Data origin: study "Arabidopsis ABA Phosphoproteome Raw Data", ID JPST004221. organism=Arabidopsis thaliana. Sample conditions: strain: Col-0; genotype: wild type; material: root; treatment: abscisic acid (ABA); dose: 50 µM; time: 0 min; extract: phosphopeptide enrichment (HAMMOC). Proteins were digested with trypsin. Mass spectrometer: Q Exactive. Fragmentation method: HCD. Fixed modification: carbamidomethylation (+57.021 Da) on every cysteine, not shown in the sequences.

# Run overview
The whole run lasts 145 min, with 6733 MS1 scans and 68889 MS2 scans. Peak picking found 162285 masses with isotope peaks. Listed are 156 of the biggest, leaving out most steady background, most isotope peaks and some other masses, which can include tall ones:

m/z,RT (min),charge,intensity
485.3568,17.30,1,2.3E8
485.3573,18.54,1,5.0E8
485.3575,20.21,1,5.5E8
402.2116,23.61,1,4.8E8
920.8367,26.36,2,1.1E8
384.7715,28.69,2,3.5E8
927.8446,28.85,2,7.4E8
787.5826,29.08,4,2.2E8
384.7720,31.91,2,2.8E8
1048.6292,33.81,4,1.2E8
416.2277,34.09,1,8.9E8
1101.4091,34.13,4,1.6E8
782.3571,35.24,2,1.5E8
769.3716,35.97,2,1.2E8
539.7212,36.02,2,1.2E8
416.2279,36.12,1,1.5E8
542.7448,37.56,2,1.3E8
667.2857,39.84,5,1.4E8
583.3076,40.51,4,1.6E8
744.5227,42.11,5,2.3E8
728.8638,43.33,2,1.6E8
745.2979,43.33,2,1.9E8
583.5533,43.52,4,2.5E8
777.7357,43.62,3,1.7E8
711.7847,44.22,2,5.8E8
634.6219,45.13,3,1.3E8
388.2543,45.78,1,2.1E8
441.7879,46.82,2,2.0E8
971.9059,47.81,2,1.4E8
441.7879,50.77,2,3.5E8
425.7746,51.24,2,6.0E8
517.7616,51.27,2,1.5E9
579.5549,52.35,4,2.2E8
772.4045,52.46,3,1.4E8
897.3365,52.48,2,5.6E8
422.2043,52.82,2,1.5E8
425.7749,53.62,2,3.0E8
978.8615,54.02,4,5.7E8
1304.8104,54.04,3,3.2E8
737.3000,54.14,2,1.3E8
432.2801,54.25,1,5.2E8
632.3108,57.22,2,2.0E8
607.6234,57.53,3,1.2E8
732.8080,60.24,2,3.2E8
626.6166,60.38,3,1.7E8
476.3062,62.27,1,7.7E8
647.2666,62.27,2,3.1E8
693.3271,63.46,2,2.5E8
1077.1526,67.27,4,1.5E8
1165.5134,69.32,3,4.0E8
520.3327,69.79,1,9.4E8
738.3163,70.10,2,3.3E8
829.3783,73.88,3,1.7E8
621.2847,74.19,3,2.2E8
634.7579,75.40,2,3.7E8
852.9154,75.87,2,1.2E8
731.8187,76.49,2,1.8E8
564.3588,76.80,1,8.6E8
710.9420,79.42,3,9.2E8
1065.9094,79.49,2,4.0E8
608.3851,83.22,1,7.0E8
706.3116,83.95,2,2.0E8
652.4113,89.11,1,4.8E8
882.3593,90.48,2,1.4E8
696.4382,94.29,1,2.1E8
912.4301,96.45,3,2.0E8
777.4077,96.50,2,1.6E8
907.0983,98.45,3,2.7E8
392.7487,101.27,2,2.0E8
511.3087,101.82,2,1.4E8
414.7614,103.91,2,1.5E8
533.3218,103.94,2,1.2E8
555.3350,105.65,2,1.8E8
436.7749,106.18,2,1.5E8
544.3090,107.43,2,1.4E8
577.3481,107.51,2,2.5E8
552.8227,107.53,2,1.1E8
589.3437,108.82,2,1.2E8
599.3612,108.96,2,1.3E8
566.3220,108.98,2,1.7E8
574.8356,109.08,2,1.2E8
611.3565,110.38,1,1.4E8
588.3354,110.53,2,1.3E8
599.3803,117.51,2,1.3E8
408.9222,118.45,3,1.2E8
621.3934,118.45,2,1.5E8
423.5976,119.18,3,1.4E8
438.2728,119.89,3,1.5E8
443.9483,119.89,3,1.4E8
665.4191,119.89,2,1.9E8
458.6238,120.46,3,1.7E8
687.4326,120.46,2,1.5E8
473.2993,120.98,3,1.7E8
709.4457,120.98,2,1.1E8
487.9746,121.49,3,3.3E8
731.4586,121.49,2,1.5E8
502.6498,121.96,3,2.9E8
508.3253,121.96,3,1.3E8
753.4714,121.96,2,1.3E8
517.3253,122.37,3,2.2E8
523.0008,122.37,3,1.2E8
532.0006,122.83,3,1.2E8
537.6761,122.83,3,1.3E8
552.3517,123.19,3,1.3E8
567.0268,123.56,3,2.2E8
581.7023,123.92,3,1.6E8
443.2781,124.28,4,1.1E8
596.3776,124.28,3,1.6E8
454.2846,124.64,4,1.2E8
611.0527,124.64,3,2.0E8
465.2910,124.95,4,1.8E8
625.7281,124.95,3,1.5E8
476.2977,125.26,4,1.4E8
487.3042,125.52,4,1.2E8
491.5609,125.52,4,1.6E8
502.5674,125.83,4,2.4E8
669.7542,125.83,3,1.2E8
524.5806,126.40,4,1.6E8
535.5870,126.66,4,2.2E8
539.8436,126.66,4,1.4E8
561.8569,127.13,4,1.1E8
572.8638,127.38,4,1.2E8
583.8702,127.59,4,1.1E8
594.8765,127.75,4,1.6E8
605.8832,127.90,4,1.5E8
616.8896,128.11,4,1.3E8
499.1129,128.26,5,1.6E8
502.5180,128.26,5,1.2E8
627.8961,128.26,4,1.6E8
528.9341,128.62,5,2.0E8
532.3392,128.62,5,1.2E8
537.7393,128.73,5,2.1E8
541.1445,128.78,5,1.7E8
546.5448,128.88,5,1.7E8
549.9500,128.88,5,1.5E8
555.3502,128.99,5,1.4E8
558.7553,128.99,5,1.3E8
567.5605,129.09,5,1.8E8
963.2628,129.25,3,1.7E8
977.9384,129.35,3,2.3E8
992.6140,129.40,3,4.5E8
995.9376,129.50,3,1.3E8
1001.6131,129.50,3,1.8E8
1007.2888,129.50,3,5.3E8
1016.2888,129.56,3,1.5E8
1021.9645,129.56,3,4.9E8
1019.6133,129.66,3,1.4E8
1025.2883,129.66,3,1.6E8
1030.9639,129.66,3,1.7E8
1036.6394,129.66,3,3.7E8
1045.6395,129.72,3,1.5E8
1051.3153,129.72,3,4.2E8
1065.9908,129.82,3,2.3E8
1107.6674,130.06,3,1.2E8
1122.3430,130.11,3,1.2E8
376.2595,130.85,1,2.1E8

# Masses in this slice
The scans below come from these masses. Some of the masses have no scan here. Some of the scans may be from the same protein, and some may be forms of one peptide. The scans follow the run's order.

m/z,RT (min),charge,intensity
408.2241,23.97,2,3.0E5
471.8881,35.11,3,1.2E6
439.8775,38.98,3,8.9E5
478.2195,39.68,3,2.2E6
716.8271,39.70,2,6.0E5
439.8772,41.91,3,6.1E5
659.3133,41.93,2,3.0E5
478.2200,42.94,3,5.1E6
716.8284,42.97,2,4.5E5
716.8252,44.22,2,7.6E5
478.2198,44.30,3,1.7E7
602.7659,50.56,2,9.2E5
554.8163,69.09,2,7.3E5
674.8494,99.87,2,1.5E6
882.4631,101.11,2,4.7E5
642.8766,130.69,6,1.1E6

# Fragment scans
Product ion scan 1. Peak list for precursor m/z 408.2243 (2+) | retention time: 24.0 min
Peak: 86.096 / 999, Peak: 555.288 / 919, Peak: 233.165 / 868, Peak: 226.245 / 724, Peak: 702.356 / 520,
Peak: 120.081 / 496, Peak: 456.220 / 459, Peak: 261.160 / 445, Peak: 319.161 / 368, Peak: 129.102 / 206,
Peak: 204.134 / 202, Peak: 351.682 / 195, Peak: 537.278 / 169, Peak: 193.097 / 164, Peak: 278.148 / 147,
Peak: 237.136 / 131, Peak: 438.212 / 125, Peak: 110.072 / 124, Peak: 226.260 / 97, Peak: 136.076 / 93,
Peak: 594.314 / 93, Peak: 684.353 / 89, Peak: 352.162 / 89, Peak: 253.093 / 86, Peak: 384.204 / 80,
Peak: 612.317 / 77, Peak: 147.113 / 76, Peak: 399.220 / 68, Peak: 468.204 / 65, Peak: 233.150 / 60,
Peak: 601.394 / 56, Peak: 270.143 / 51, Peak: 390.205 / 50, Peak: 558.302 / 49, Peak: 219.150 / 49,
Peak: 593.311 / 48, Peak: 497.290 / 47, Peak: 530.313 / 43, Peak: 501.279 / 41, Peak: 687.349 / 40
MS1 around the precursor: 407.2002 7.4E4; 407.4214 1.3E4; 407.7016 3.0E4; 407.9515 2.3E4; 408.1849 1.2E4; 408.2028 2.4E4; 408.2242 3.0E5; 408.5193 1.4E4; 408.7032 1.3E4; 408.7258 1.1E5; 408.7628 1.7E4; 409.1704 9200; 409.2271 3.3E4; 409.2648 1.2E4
Plausible peptides:
- LFVHN[Deamidated]GK | 0.99
From: TRAF-like family protein (At5g26280, A0A1P8BA53)
Matched peaks: 147.11: y(1), 204.13: y(2), 319.16: y(3), 456.22: y(4), 555.29: y(5), 278.15: y(5)++, 702.36: y(6), 351.68: y(6)++, 261.16: b(2), 497.29: b(4), 612.32: b(5), 129.10: y(1)-H2O, 438.21: y(4)-H2O, 233.17: a(2), 399.22: precursor-H2O++, 237.14: int. VH, 253.09: int. HN[Deamidated], 352.16: int. VHN[Deamidated], 384.20: int. FVH, 86.10: immonium L/I, 110.07: immonium H, 120.08: immonium F

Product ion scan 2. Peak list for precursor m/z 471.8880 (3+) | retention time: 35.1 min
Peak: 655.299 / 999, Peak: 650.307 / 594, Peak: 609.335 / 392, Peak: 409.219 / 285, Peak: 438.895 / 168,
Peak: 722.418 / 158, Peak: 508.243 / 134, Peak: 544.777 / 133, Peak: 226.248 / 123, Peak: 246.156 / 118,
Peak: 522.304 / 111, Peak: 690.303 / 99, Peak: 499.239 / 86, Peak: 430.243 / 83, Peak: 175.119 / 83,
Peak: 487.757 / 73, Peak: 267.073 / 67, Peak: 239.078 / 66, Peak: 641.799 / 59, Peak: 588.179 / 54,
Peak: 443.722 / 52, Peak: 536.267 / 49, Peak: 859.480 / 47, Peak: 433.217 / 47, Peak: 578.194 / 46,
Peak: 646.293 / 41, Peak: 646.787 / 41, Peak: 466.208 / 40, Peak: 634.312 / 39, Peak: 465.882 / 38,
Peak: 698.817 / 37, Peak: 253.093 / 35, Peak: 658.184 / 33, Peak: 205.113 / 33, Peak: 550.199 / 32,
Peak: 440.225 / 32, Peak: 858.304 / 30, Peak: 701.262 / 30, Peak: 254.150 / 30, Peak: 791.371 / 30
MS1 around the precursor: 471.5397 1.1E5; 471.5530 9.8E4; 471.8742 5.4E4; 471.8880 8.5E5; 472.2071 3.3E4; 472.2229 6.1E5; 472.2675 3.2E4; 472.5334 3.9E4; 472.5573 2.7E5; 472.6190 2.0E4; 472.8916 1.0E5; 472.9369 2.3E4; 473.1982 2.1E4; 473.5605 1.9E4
Plausible peptides:
- ND[Dehydrated]GGNDHISLYAR | 0.85
From: TRAF-like family protein (At5g26280, A0A1P8BA53)
Matched peaks: 175.12: y(1), 246.16: y(2), 409.22: y(3), 205.11: y(3)++, 522.30: y(4), 609.34: y(5), 722.42: y(6), 859.48: y(7), 430.24: y(7)++, 487.76: y(8)++, 544.78: y(9)++, 650.31: y(12)++, 536.27: y(9)-NH3++, 641.80: y(12)-NH3++, 465.88: precursor-H2O+++, 466.21: precursor-NH3+++, 253.09: int. DH

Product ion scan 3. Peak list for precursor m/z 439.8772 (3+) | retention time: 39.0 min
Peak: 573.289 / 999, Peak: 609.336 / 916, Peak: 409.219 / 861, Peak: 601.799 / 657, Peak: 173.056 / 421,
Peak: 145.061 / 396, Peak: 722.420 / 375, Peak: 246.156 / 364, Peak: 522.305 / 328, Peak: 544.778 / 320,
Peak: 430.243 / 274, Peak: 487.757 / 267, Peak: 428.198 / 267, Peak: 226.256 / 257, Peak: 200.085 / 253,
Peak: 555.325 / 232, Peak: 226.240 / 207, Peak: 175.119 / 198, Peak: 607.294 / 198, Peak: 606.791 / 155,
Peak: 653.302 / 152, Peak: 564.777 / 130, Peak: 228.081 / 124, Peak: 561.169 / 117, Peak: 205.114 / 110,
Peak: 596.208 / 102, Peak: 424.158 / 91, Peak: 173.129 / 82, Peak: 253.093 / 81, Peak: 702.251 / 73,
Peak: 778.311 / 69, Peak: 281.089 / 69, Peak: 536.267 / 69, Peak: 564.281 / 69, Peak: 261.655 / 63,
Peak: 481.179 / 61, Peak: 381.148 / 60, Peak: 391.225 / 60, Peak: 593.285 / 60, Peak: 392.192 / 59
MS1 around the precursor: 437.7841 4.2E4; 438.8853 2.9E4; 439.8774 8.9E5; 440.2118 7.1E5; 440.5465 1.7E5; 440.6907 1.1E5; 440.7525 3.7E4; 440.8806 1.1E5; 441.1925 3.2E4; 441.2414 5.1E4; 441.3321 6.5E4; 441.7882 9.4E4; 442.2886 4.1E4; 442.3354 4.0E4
Against scan 2, the neutral mass is about 96.03 Da lighter. Shared peaks include scan 2's y(3), y(3)++, y(4), y(5), y(6), y(7)++, y(8)++ and y(9)++.
Plausible peptides:
- DGGNDHISLYAR | 0.99
From: TRAF-like family protein (At5g26280, A0A1P8BA53)
Matched peaks: 175.12: y(1), 246.16: y(2), 409.22: y(3), 205.11: y(3)++, 522.31: y(4), 261.66: y(4)++, 609.34: y(5), 722.42: y(6), 430.24: y(7)++, 487.76: y(8)++, 544.78: y(9)++, 573.29: y(10)++, 601.80: y(11)++, 173.06: b(2), 596.21: b(6), 392.19: y(3)-NH3, 536.27: y(9)-NH3++, 564.28: y(10)-H2O++, 564.78: y(10)-NH3++, 593.29: y(11)-NH3++, 778.31: b(8)-H2O, 145.06: a(2), 253.09: int. DH, 424.16: int. GNDH

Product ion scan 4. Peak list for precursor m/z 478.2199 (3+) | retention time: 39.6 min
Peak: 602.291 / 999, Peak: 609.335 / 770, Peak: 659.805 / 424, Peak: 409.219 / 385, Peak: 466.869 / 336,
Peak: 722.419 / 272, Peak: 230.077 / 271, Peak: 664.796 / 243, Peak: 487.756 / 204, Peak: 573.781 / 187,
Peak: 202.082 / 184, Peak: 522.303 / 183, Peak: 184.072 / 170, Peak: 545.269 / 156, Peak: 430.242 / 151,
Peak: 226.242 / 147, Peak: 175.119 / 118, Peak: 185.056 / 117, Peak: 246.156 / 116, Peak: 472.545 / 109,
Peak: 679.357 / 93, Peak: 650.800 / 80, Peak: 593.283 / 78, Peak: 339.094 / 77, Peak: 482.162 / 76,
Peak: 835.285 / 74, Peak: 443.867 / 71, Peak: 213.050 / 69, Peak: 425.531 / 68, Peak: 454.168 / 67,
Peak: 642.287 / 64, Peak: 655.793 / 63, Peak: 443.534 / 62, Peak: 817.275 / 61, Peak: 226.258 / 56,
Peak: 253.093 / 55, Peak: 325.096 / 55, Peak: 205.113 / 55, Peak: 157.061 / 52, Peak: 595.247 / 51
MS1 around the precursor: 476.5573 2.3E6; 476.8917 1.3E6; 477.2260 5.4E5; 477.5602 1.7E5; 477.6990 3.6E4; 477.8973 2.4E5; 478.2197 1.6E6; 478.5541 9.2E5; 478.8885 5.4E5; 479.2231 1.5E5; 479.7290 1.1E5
Against scan 2, the neutral mass is about 19.00 Da heavier. Recurring here: that scan's y(2), y(3), y(3)++, y(4), y(5), y(6), y(7)++ and y(8)++. Moved by the same mass, divided by the ion's charge: scan 2's y(12)++ to 659.81.
Plausible peptides:
- NDGGN[Deamidated]DHISLYAR | 0.99
From: TRAF-like family protein (At5g26280, A0A1P8BA53)
Matched peaks: 175.12: y(1), 246.16: y(2), 409.22: y(3), 205.11: y(3)++, 522.30: y(4), 609.34: y(5), 722.42: y(6), 430.24: y(7)++, 487.76: y(8)++, 545.27: y(9)++, 573.78: y(10)++, 602.29: y(11)++, 659.81: y(12)++, 230.08: b(2), 593.28: y(11)-H2O++, 650.80: y(12)-H2O++, 213.05: b(2)-NH3, 202.08: a(2), 472.55: precursor-NH3+++, 253.09: int. DH

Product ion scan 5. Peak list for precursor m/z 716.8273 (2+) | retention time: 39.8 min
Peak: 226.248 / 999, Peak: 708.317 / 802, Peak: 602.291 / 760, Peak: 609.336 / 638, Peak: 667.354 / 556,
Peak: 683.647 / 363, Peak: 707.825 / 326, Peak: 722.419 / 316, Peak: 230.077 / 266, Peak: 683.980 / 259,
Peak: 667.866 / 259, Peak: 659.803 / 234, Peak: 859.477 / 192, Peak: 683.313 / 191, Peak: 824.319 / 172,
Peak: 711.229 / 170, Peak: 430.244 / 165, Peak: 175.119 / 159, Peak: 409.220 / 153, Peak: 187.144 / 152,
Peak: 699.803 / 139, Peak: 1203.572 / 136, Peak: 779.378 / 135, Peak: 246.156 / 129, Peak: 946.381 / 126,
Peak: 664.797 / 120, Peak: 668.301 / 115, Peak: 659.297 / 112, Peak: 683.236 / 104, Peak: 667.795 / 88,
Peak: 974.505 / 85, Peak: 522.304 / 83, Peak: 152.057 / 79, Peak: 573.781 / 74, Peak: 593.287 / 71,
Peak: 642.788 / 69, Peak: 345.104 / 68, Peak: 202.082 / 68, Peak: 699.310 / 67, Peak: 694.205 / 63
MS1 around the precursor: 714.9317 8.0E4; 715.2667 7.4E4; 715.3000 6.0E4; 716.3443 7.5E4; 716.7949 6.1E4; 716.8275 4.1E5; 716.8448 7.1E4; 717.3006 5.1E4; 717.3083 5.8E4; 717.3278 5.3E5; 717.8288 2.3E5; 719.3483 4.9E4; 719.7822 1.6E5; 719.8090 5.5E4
Same neutral mass as scan 4, at another charge and at about the same time. Shared peaks include that scan's y(3), y(4), y(5), y(6), y(7)++, y(10)++, y(11)++ and y(12)++.
Plausible peptides:
- NDGGN[Deamidated]DHISLYAR | 0.80
From: TRAF-like family protein (At5g26280, A0A1P8BA53), if the peptide is right
Matched peaks: 175.12: y(1), 246.16: y(2), 409.22: y(3), 522.30: y(4), 609.34: y(5), 722.42: y(6), 859.48: y(7), 430.24: y(7)++, 974.51: y(8), 573.78: y(10)++, 1203.57: y(11), 602.29: y(11)++, 659.80: y(12)++, 230.08: b(2), 711.23: b(7), 824.32: b(8), 593.29: y(11)-H2O++, 694.21: b(7)-NH3, 202.08: a(2), 683.24: a(7), 707.83: precursor-H2O++, 708.32: precursor-NH3++, 345.10: int. DGGN[Deamidated]

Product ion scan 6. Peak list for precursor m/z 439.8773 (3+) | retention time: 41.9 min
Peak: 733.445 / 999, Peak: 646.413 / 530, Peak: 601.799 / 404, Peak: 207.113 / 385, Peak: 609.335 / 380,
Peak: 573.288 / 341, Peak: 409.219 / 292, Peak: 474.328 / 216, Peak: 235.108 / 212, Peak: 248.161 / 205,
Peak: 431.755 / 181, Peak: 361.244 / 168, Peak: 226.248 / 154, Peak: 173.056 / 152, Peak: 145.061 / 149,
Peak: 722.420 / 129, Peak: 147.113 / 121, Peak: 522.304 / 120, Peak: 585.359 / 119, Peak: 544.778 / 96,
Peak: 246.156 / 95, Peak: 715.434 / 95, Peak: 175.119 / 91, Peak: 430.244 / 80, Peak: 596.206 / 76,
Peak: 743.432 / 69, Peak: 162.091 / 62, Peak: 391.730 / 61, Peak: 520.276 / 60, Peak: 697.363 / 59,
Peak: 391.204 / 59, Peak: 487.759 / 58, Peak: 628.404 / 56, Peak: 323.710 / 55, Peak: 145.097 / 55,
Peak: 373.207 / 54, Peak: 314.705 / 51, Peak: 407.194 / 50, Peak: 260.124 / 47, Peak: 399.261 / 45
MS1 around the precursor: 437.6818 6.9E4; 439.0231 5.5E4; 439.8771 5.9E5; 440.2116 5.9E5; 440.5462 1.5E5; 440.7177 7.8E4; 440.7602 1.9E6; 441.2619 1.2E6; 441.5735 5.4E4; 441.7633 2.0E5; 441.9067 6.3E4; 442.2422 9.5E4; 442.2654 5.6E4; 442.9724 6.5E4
Same precursor as scan 3, but 3 min later. Shared peaks include that scan's y(4), y(5), y(6), y(7)++, y(8)++, y(9)++, y(10)++ and y(11)++.
Plausible peptides:
- DGGNDHISLYAR | 0.99
From: TRAF-like family protein (At5g26280, A0A1P8BA53)
Matched peaks: 175.12: y(1), 246.16: y(2), 409.22: y(3), 522.30: y(4), 609.34: y(5), 722.42: y(6), 430.24: y(7)++, 487.76: y(8)++, 544.78: y(9)++, 573.29: y(10)++, 601.80: y(11)++, 173.06: b(2), 596.21: b(6), 145.06: a(2)

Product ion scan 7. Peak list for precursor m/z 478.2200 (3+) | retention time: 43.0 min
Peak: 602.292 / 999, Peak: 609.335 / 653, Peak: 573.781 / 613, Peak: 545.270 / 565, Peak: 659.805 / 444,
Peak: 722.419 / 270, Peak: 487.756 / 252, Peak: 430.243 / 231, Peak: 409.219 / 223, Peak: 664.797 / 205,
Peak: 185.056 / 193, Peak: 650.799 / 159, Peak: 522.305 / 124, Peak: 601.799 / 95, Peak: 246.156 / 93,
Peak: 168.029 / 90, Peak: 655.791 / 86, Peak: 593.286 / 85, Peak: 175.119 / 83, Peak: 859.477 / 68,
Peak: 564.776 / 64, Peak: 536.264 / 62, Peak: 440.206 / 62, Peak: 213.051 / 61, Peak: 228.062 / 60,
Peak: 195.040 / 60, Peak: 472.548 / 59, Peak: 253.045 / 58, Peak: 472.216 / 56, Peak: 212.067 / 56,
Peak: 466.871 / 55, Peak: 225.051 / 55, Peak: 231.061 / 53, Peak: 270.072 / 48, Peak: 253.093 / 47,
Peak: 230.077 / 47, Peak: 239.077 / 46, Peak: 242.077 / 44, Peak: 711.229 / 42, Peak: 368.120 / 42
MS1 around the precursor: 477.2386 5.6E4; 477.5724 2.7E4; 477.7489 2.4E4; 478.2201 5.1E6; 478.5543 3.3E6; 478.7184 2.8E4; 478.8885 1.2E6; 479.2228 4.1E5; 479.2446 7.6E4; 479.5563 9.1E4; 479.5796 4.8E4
Same precursor as scan 4, but 3 min later. Recurring here: scan 4's y(5), y(6), y(7)++, y(8)++, y(9)++, y(10)++, y(11)++ and y(12)++.
Plausible peptides:
- NDGGN[Deamidated]DHISLYAR | 0.99
From: TRAF-like family protein (At5g26280, A0A1P8BA53)
Matched peaks: 175.12: y(1), 246.16: y(2), 409.22: y(3), 522.31: y(4), 609.34: y(5), 722.42: y(6), 859.48: y(7), 430.24: y(7)++, 487.76: y(8)++, 545.27: y(9)++, 573.78: y(10)++, 602.29: y(11)++, 659.81: y(12)++, 440.21: y(12)+++, 230.08: b(2), 711.23: b(7), 536.26: y(9)-H2O++, 564.78: y(10)-H2O++, 593.29: y(11)-H2O++, 650.80: y(12)-H2O++, 212.07: b(2)-H2O, 213.05: b(2)-NH3, 270.07: b(3)-NH3, 472.22: precursor-H2O+++, 472.55: precursor-NH3+++, 231.06: int. N[Deamidated]D, 253.09: int. DH, 368.12: int. N[Deamidated]DH

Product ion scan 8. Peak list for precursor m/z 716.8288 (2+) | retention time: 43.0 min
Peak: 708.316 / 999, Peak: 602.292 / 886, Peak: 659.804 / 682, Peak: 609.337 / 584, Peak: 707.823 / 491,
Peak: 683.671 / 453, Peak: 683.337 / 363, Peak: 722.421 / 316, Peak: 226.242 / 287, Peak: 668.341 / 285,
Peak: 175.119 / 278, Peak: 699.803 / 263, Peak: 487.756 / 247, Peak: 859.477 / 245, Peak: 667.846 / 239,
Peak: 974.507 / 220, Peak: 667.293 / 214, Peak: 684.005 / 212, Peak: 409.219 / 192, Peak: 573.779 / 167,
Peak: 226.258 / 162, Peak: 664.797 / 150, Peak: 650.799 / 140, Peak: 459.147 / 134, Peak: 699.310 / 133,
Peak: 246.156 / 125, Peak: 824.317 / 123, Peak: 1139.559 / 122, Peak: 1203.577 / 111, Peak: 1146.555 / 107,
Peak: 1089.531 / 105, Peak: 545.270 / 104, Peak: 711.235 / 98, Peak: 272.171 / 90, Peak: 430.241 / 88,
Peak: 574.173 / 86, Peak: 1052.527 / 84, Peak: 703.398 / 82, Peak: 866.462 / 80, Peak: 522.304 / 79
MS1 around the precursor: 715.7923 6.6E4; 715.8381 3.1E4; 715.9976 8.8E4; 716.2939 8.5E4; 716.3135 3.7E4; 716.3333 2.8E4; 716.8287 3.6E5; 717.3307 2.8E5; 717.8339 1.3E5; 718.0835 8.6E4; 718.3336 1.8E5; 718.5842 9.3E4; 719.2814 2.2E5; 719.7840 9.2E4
Same neutral mass as scan 7, at another charge and at about the same time. The peaks in common include that scan's y(6), y(7), y(7)++, y(8)++, y(9)++, y(10)++, y(11)++ and y(12)++.
Plausible peptides:
- NDGGN[Deamidated]DHISLYAR | 0.99
From: TRAF-like family protein (At5g26280, A0A1P8BA53)
Matched peaks: 175.12: y(1), 246.16: y(2), 409.22: y(3), 522.30: y(4), 609.34: y(5), 722.42: y(6), 859.48: y(7), 430.24: y(7)++, 974.51: y(8), 487.76: y(8)++, 1089.53: y(9), 545.27: y(9)++, 1146.56: y(10), 573.78: y(10)++, 1203.58: y(11), 602.29: y(11)++, 659.80: y(12)++, 459.15: b(5), 574.17: b(6), 711.24: b(7), 824.32: b(8), 650.80: y(12)-H2O++, 707.82: precursor-H2O++, 708.32: precursor-NH3++

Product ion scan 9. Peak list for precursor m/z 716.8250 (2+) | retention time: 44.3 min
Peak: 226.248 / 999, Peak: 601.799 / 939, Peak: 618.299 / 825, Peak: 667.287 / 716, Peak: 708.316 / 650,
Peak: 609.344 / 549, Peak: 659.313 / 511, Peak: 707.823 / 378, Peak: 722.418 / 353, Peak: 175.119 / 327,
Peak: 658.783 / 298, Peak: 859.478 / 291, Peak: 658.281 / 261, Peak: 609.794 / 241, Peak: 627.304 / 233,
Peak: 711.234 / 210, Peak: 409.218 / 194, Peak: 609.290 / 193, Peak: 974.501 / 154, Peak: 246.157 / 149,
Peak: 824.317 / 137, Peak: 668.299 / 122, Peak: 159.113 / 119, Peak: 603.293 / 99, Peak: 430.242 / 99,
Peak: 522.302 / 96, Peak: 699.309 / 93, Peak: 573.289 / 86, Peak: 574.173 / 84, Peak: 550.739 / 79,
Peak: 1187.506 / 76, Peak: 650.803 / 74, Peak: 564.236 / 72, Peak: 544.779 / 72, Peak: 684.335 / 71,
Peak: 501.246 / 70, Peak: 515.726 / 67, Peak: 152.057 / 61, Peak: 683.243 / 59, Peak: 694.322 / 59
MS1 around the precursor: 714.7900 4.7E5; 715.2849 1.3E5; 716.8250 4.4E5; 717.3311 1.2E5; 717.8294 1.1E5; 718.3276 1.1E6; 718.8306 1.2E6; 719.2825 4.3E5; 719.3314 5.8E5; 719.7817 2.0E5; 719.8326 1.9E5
The same neutral mass as scan 4, in a different charge state, but 5 min later. A modification may sit on another residue here, which would move the fragments between the two sites. Recurring here: scan 4's y(1), y(2), y(3), y(4), y(6) and y(7)++.
Plausible peptides:
- N[Deamidated]DGGNDHISLYAR | 0.99
From: TRAF-like family protein (At5g26280, A0A1P8BA53)
Matched peaks: 175.12: y(1), 246.16: y(2), 409.22: y(3), 522.30: y(4), 722.42: y(6), 859.48: y(7), 430.24: y(7)++, 974.50: y(8), 544.78: y(9)++, 573.29: y(10)++, 601.80: y(11)++, 659.31: y(12)++, 574.17: b(6), 711.23: b(7), 824.32: b(8), 1187.51: b(11), 650.80: y(12)-NH3++, 683.24: a(7), 707.82: precursor-H2O++, 708.32: precursor-NH3++

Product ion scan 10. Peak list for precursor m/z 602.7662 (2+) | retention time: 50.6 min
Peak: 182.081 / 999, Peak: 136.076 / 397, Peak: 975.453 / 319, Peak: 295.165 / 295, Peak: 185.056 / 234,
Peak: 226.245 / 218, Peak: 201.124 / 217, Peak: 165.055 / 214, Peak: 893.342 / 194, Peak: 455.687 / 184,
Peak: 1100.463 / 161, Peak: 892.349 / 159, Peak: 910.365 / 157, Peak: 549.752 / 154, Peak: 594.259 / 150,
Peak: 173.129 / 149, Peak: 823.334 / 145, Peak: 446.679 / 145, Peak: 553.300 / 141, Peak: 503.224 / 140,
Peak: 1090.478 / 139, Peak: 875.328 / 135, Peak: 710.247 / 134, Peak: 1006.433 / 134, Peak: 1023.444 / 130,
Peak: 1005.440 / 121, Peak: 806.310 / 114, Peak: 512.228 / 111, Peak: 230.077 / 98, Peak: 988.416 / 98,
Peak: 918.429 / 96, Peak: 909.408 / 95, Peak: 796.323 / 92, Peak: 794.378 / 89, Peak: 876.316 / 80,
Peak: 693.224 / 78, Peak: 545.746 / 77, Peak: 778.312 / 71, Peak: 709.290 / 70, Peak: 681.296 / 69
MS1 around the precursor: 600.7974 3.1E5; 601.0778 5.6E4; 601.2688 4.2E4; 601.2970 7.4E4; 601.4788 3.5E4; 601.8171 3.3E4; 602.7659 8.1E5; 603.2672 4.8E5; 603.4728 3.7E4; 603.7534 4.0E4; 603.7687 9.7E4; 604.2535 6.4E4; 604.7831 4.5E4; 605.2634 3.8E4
Compared with scan 8, the neutral mass is about 228.13 Da lighter. Shifted by that mass, divided by the ion's charge: scan 8's y(10) to 918.43 (y(8) here), y(11) to 975.45 (y(9) here), y(12)++ to 545.75 (y(10)++ here).
Plausible peptides:
- NDGGNDHISLY | 0.99
From: TRAF-like family protein (At5g26280, A0A1P8BA53)
Matched peaks: 182.08: y(1), 295.17: y(2), 918.43: y(8), 975.45: y(9), 1090.48: y(10), 545.75: y(10)++, 230.08: b(2), 710.25: b(7), 823.33: b(8), 910.37: b(9), 455.69: b(9)++, 1023.44: b(10), 512.23: b(10)++, 693.22: b(7)-NH3, 806.31: b(8)-NH3, 892.35: b(9)-H2O, 893.34: b(9)-NH3, 446.68: b(9)-H2O++, 1005.44: b(10)-H2O, 503.22: b(10)-H2O++, 173.13: int. IS-CO, 201.12: int. IS, 136.08: immonium Y

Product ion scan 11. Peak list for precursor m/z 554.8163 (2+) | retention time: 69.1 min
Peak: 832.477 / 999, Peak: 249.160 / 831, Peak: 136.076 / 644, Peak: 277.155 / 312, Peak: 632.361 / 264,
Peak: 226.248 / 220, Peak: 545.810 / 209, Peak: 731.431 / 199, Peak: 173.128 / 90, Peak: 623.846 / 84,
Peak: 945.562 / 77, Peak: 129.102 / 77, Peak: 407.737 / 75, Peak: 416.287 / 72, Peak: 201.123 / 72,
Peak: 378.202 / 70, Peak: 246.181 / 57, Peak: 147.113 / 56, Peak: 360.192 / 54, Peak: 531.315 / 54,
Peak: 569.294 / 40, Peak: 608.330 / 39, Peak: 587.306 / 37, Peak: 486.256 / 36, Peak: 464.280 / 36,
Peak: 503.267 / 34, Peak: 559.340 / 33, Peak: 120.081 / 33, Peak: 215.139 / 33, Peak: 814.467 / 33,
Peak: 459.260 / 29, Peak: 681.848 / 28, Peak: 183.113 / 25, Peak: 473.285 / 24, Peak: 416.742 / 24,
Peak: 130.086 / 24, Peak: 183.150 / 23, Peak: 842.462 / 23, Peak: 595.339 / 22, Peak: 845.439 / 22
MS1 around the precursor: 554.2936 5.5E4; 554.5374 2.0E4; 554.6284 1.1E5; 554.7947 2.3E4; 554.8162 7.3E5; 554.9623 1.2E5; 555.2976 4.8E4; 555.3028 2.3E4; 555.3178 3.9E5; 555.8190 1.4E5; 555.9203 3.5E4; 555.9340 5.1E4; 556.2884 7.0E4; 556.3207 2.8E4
Plausible peptides:
- YLTVTDGLVK | 0.99
From: TRAF-like family protein (At5g26280, A0A1P8BA53)
Matched peaks: 147.11: y(1), 246.18: y(2), 416.29: y(4), 531.32: y(5), 632.36: y(6), 731.43: y(7), 832.48: y(8), 416.74: y(8)++, 945.56: y(9), 473.29: y(9)++, 277.16: b(2), 378.20: b(3), 129.10: y(1)-H2O, 130.09: y(1)-NH3, 814.47: y(8)-H2O, 407.74: y(8)-H2O++, 464.28: y(9)-H2O++, 360.19: b(3)-H2O, 459.26: b(4)-H2O, 845.44: b(8)-H2O, 249.16: a(2), 545.81: precursor-H2O++, 173.13: int. TV-CO, 183.11: int. TV-H2O, 201.12: int. TV, 215.14: int. LT, 136.08: immonium Y

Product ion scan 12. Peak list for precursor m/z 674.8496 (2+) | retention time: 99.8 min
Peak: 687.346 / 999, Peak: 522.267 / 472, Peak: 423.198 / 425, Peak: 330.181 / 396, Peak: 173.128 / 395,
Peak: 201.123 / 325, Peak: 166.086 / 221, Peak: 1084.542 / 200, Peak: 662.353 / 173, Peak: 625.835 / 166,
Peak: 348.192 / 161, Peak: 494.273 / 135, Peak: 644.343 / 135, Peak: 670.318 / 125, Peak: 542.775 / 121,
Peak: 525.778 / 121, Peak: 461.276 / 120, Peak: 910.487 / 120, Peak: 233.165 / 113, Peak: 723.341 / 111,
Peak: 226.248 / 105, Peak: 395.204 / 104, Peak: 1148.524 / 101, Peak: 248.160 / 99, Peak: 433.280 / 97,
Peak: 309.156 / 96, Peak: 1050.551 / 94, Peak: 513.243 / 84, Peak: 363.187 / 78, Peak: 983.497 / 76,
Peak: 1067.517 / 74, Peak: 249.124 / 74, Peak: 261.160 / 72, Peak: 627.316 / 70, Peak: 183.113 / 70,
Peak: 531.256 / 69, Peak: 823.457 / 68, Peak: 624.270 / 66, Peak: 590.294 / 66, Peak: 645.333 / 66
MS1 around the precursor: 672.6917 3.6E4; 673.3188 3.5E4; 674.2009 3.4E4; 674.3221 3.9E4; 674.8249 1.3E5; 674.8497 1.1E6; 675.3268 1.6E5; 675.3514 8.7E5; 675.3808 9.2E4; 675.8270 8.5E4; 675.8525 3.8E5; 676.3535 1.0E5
Plausible peptides:
- VTFISNPPNNVF | 0.99
From: TRAF-like family protein (At5g26280, A0A1P8BA53)
Matched peaks: 166.09: y(1), 590.29: y(5), 687.35: y(6), 201.12: b(2), 348.19: b(3), 461.28: b(4), 662.35: b(6), 1084.54: b(10), 670.32: y(6)-NH3, 983.50: y(9)-H2O, 183.11: b(2)-H2O, 330.18: b(3)-H2O, 644.34: b(6)-H2O, 1067.52: b(10)-NH3, 173.13: a(2), 433.28: a(4), 233.17: int. FI-CO, 249.12: int. TF, 261.16: int. FI, 309.16: int. NPP, 423.20: int. NPPN, 522.27: int. PPNNV

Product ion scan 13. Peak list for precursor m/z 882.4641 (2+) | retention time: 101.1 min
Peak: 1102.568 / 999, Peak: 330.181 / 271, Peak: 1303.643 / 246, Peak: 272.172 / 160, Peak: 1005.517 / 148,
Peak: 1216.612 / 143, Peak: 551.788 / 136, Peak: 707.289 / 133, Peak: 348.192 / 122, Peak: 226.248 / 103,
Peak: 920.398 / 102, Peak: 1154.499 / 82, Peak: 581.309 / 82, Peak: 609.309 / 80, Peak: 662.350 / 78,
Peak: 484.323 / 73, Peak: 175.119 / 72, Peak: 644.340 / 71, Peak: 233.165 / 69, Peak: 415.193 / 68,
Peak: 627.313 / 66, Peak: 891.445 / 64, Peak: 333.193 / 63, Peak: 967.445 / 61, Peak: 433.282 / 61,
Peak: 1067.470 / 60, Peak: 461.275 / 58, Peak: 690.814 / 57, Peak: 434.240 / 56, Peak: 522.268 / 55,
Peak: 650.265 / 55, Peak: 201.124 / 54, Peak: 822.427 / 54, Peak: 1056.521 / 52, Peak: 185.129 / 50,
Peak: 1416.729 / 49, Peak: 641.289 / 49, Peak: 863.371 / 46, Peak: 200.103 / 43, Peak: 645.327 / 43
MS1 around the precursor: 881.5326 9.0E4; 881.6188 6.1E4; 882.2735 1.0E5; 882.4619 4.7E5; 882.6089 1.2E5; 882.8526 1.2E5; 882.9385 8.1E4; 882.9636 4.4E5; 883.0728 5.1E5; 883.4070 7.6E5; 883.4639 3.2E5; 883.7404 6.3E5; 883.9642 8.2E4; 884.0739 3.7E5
Compared with scan 12, the neutral mass is about 415.23 Da heavier. Shared peaks include that scan's b(2), b(3), b(4) and b(6). Moved by the same mass: that scan's y(1) to 581.31 (y(4) here), y(5) to 1005.52 (y(8) here), y(6) to 1102.57 (y(9) here).
Plausible peptides:
- VTFISNPPNNVFTWK | 0.99
From: TRAF-like family protein (At5g26280, A0A1P8BA53)
Matched peaks: 333.19: y(2), 434.24: y(3), 581.31: y(4), 1005.52: y(8), 1102.57: y(9), 551.79: y(9)++, 1216.61: y(10), 1303.64: y(11), 1416.73: y(12), 201.12: b(2), 348.19: b(3), 461.28: b(4), 662.35: b(6), 330.18: b(3)-H2O, 644.34: b(6)-H2O, 645.33: b(6)-NH3, 433.28: a(4), 522.27: int. PPNNV

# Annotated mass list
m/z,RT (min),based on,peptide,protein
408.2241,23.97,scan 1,LFVHN[Deamidated]GK,TRAF-like family protein (A0A1P8BA53)
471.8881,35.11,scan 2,ND[Dehydrated]GGNDHISLYAR,TRAF-like family protein (A0A1P8BA53)
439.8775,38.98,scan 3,DGGNDHISLYAR,TRAF-like family protein (A0A1P8BA53)
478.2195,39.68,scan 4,NDGGN[Deamidated]DHISLYAR,TRAF-like family protein (A0A1P8BA53)
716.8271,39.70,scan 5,NDGGN[Deamidated]DHISLYAR (uncertain),"TRAF-like family protein (A0A1P8BA53), if the peptide is right"
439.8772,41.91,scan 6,DGGNDHISLYAR,TRAF-like family protein (A0A1P8BA53)
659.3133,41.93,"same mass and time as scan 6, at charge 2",DGGNDHISLYAR,TRAF-like family protein (A0A1P8BA53)
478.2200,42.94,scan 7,NDGGN[Deamidated]DHISLYAR,TRAF-like family protein (A0A1P8BA53)
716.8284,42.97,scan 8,NDGGN[Deamidated]DHISLYAR,TRAF-like family protein (A0A1P8BA53)
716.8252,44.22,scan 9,N[Deamidated]DGGNDHISLYAR,TRAF-like family protein (A0A1P8BA53)
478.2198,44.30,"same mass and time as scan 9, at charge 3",N[Deamidated]DGGNDHISLYAR,TRAF-like family protein (A0A1P8BA53)
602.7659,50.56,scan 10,NDGGNDHISLY,TRAF-like family protein (A0A1P8BA53)
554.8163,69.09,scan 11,YLTVTDGLVK,TRAF-like family protein (A0A1P8BA53)
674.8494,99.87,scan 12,VTFISNPPNNVF,TRAF-like family protein (A0A1P8BA53)
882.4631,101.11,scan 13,VTFISNPPNNVFTWK,TRAF-like family protein (A0A1P8BA53)
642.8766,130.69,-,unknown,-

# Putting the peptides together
- Scans 1, 2, 3, 4, 6, 7, 8, 9, 10, 11, 12 and 13: 7 peptides of TRAF-like family protein (At5g26280, A0A1P8BA53). These scans cover residues 121-133, 152-158, 162-171 and 222-236 of its 369 residues. Scan 5 may belong here too.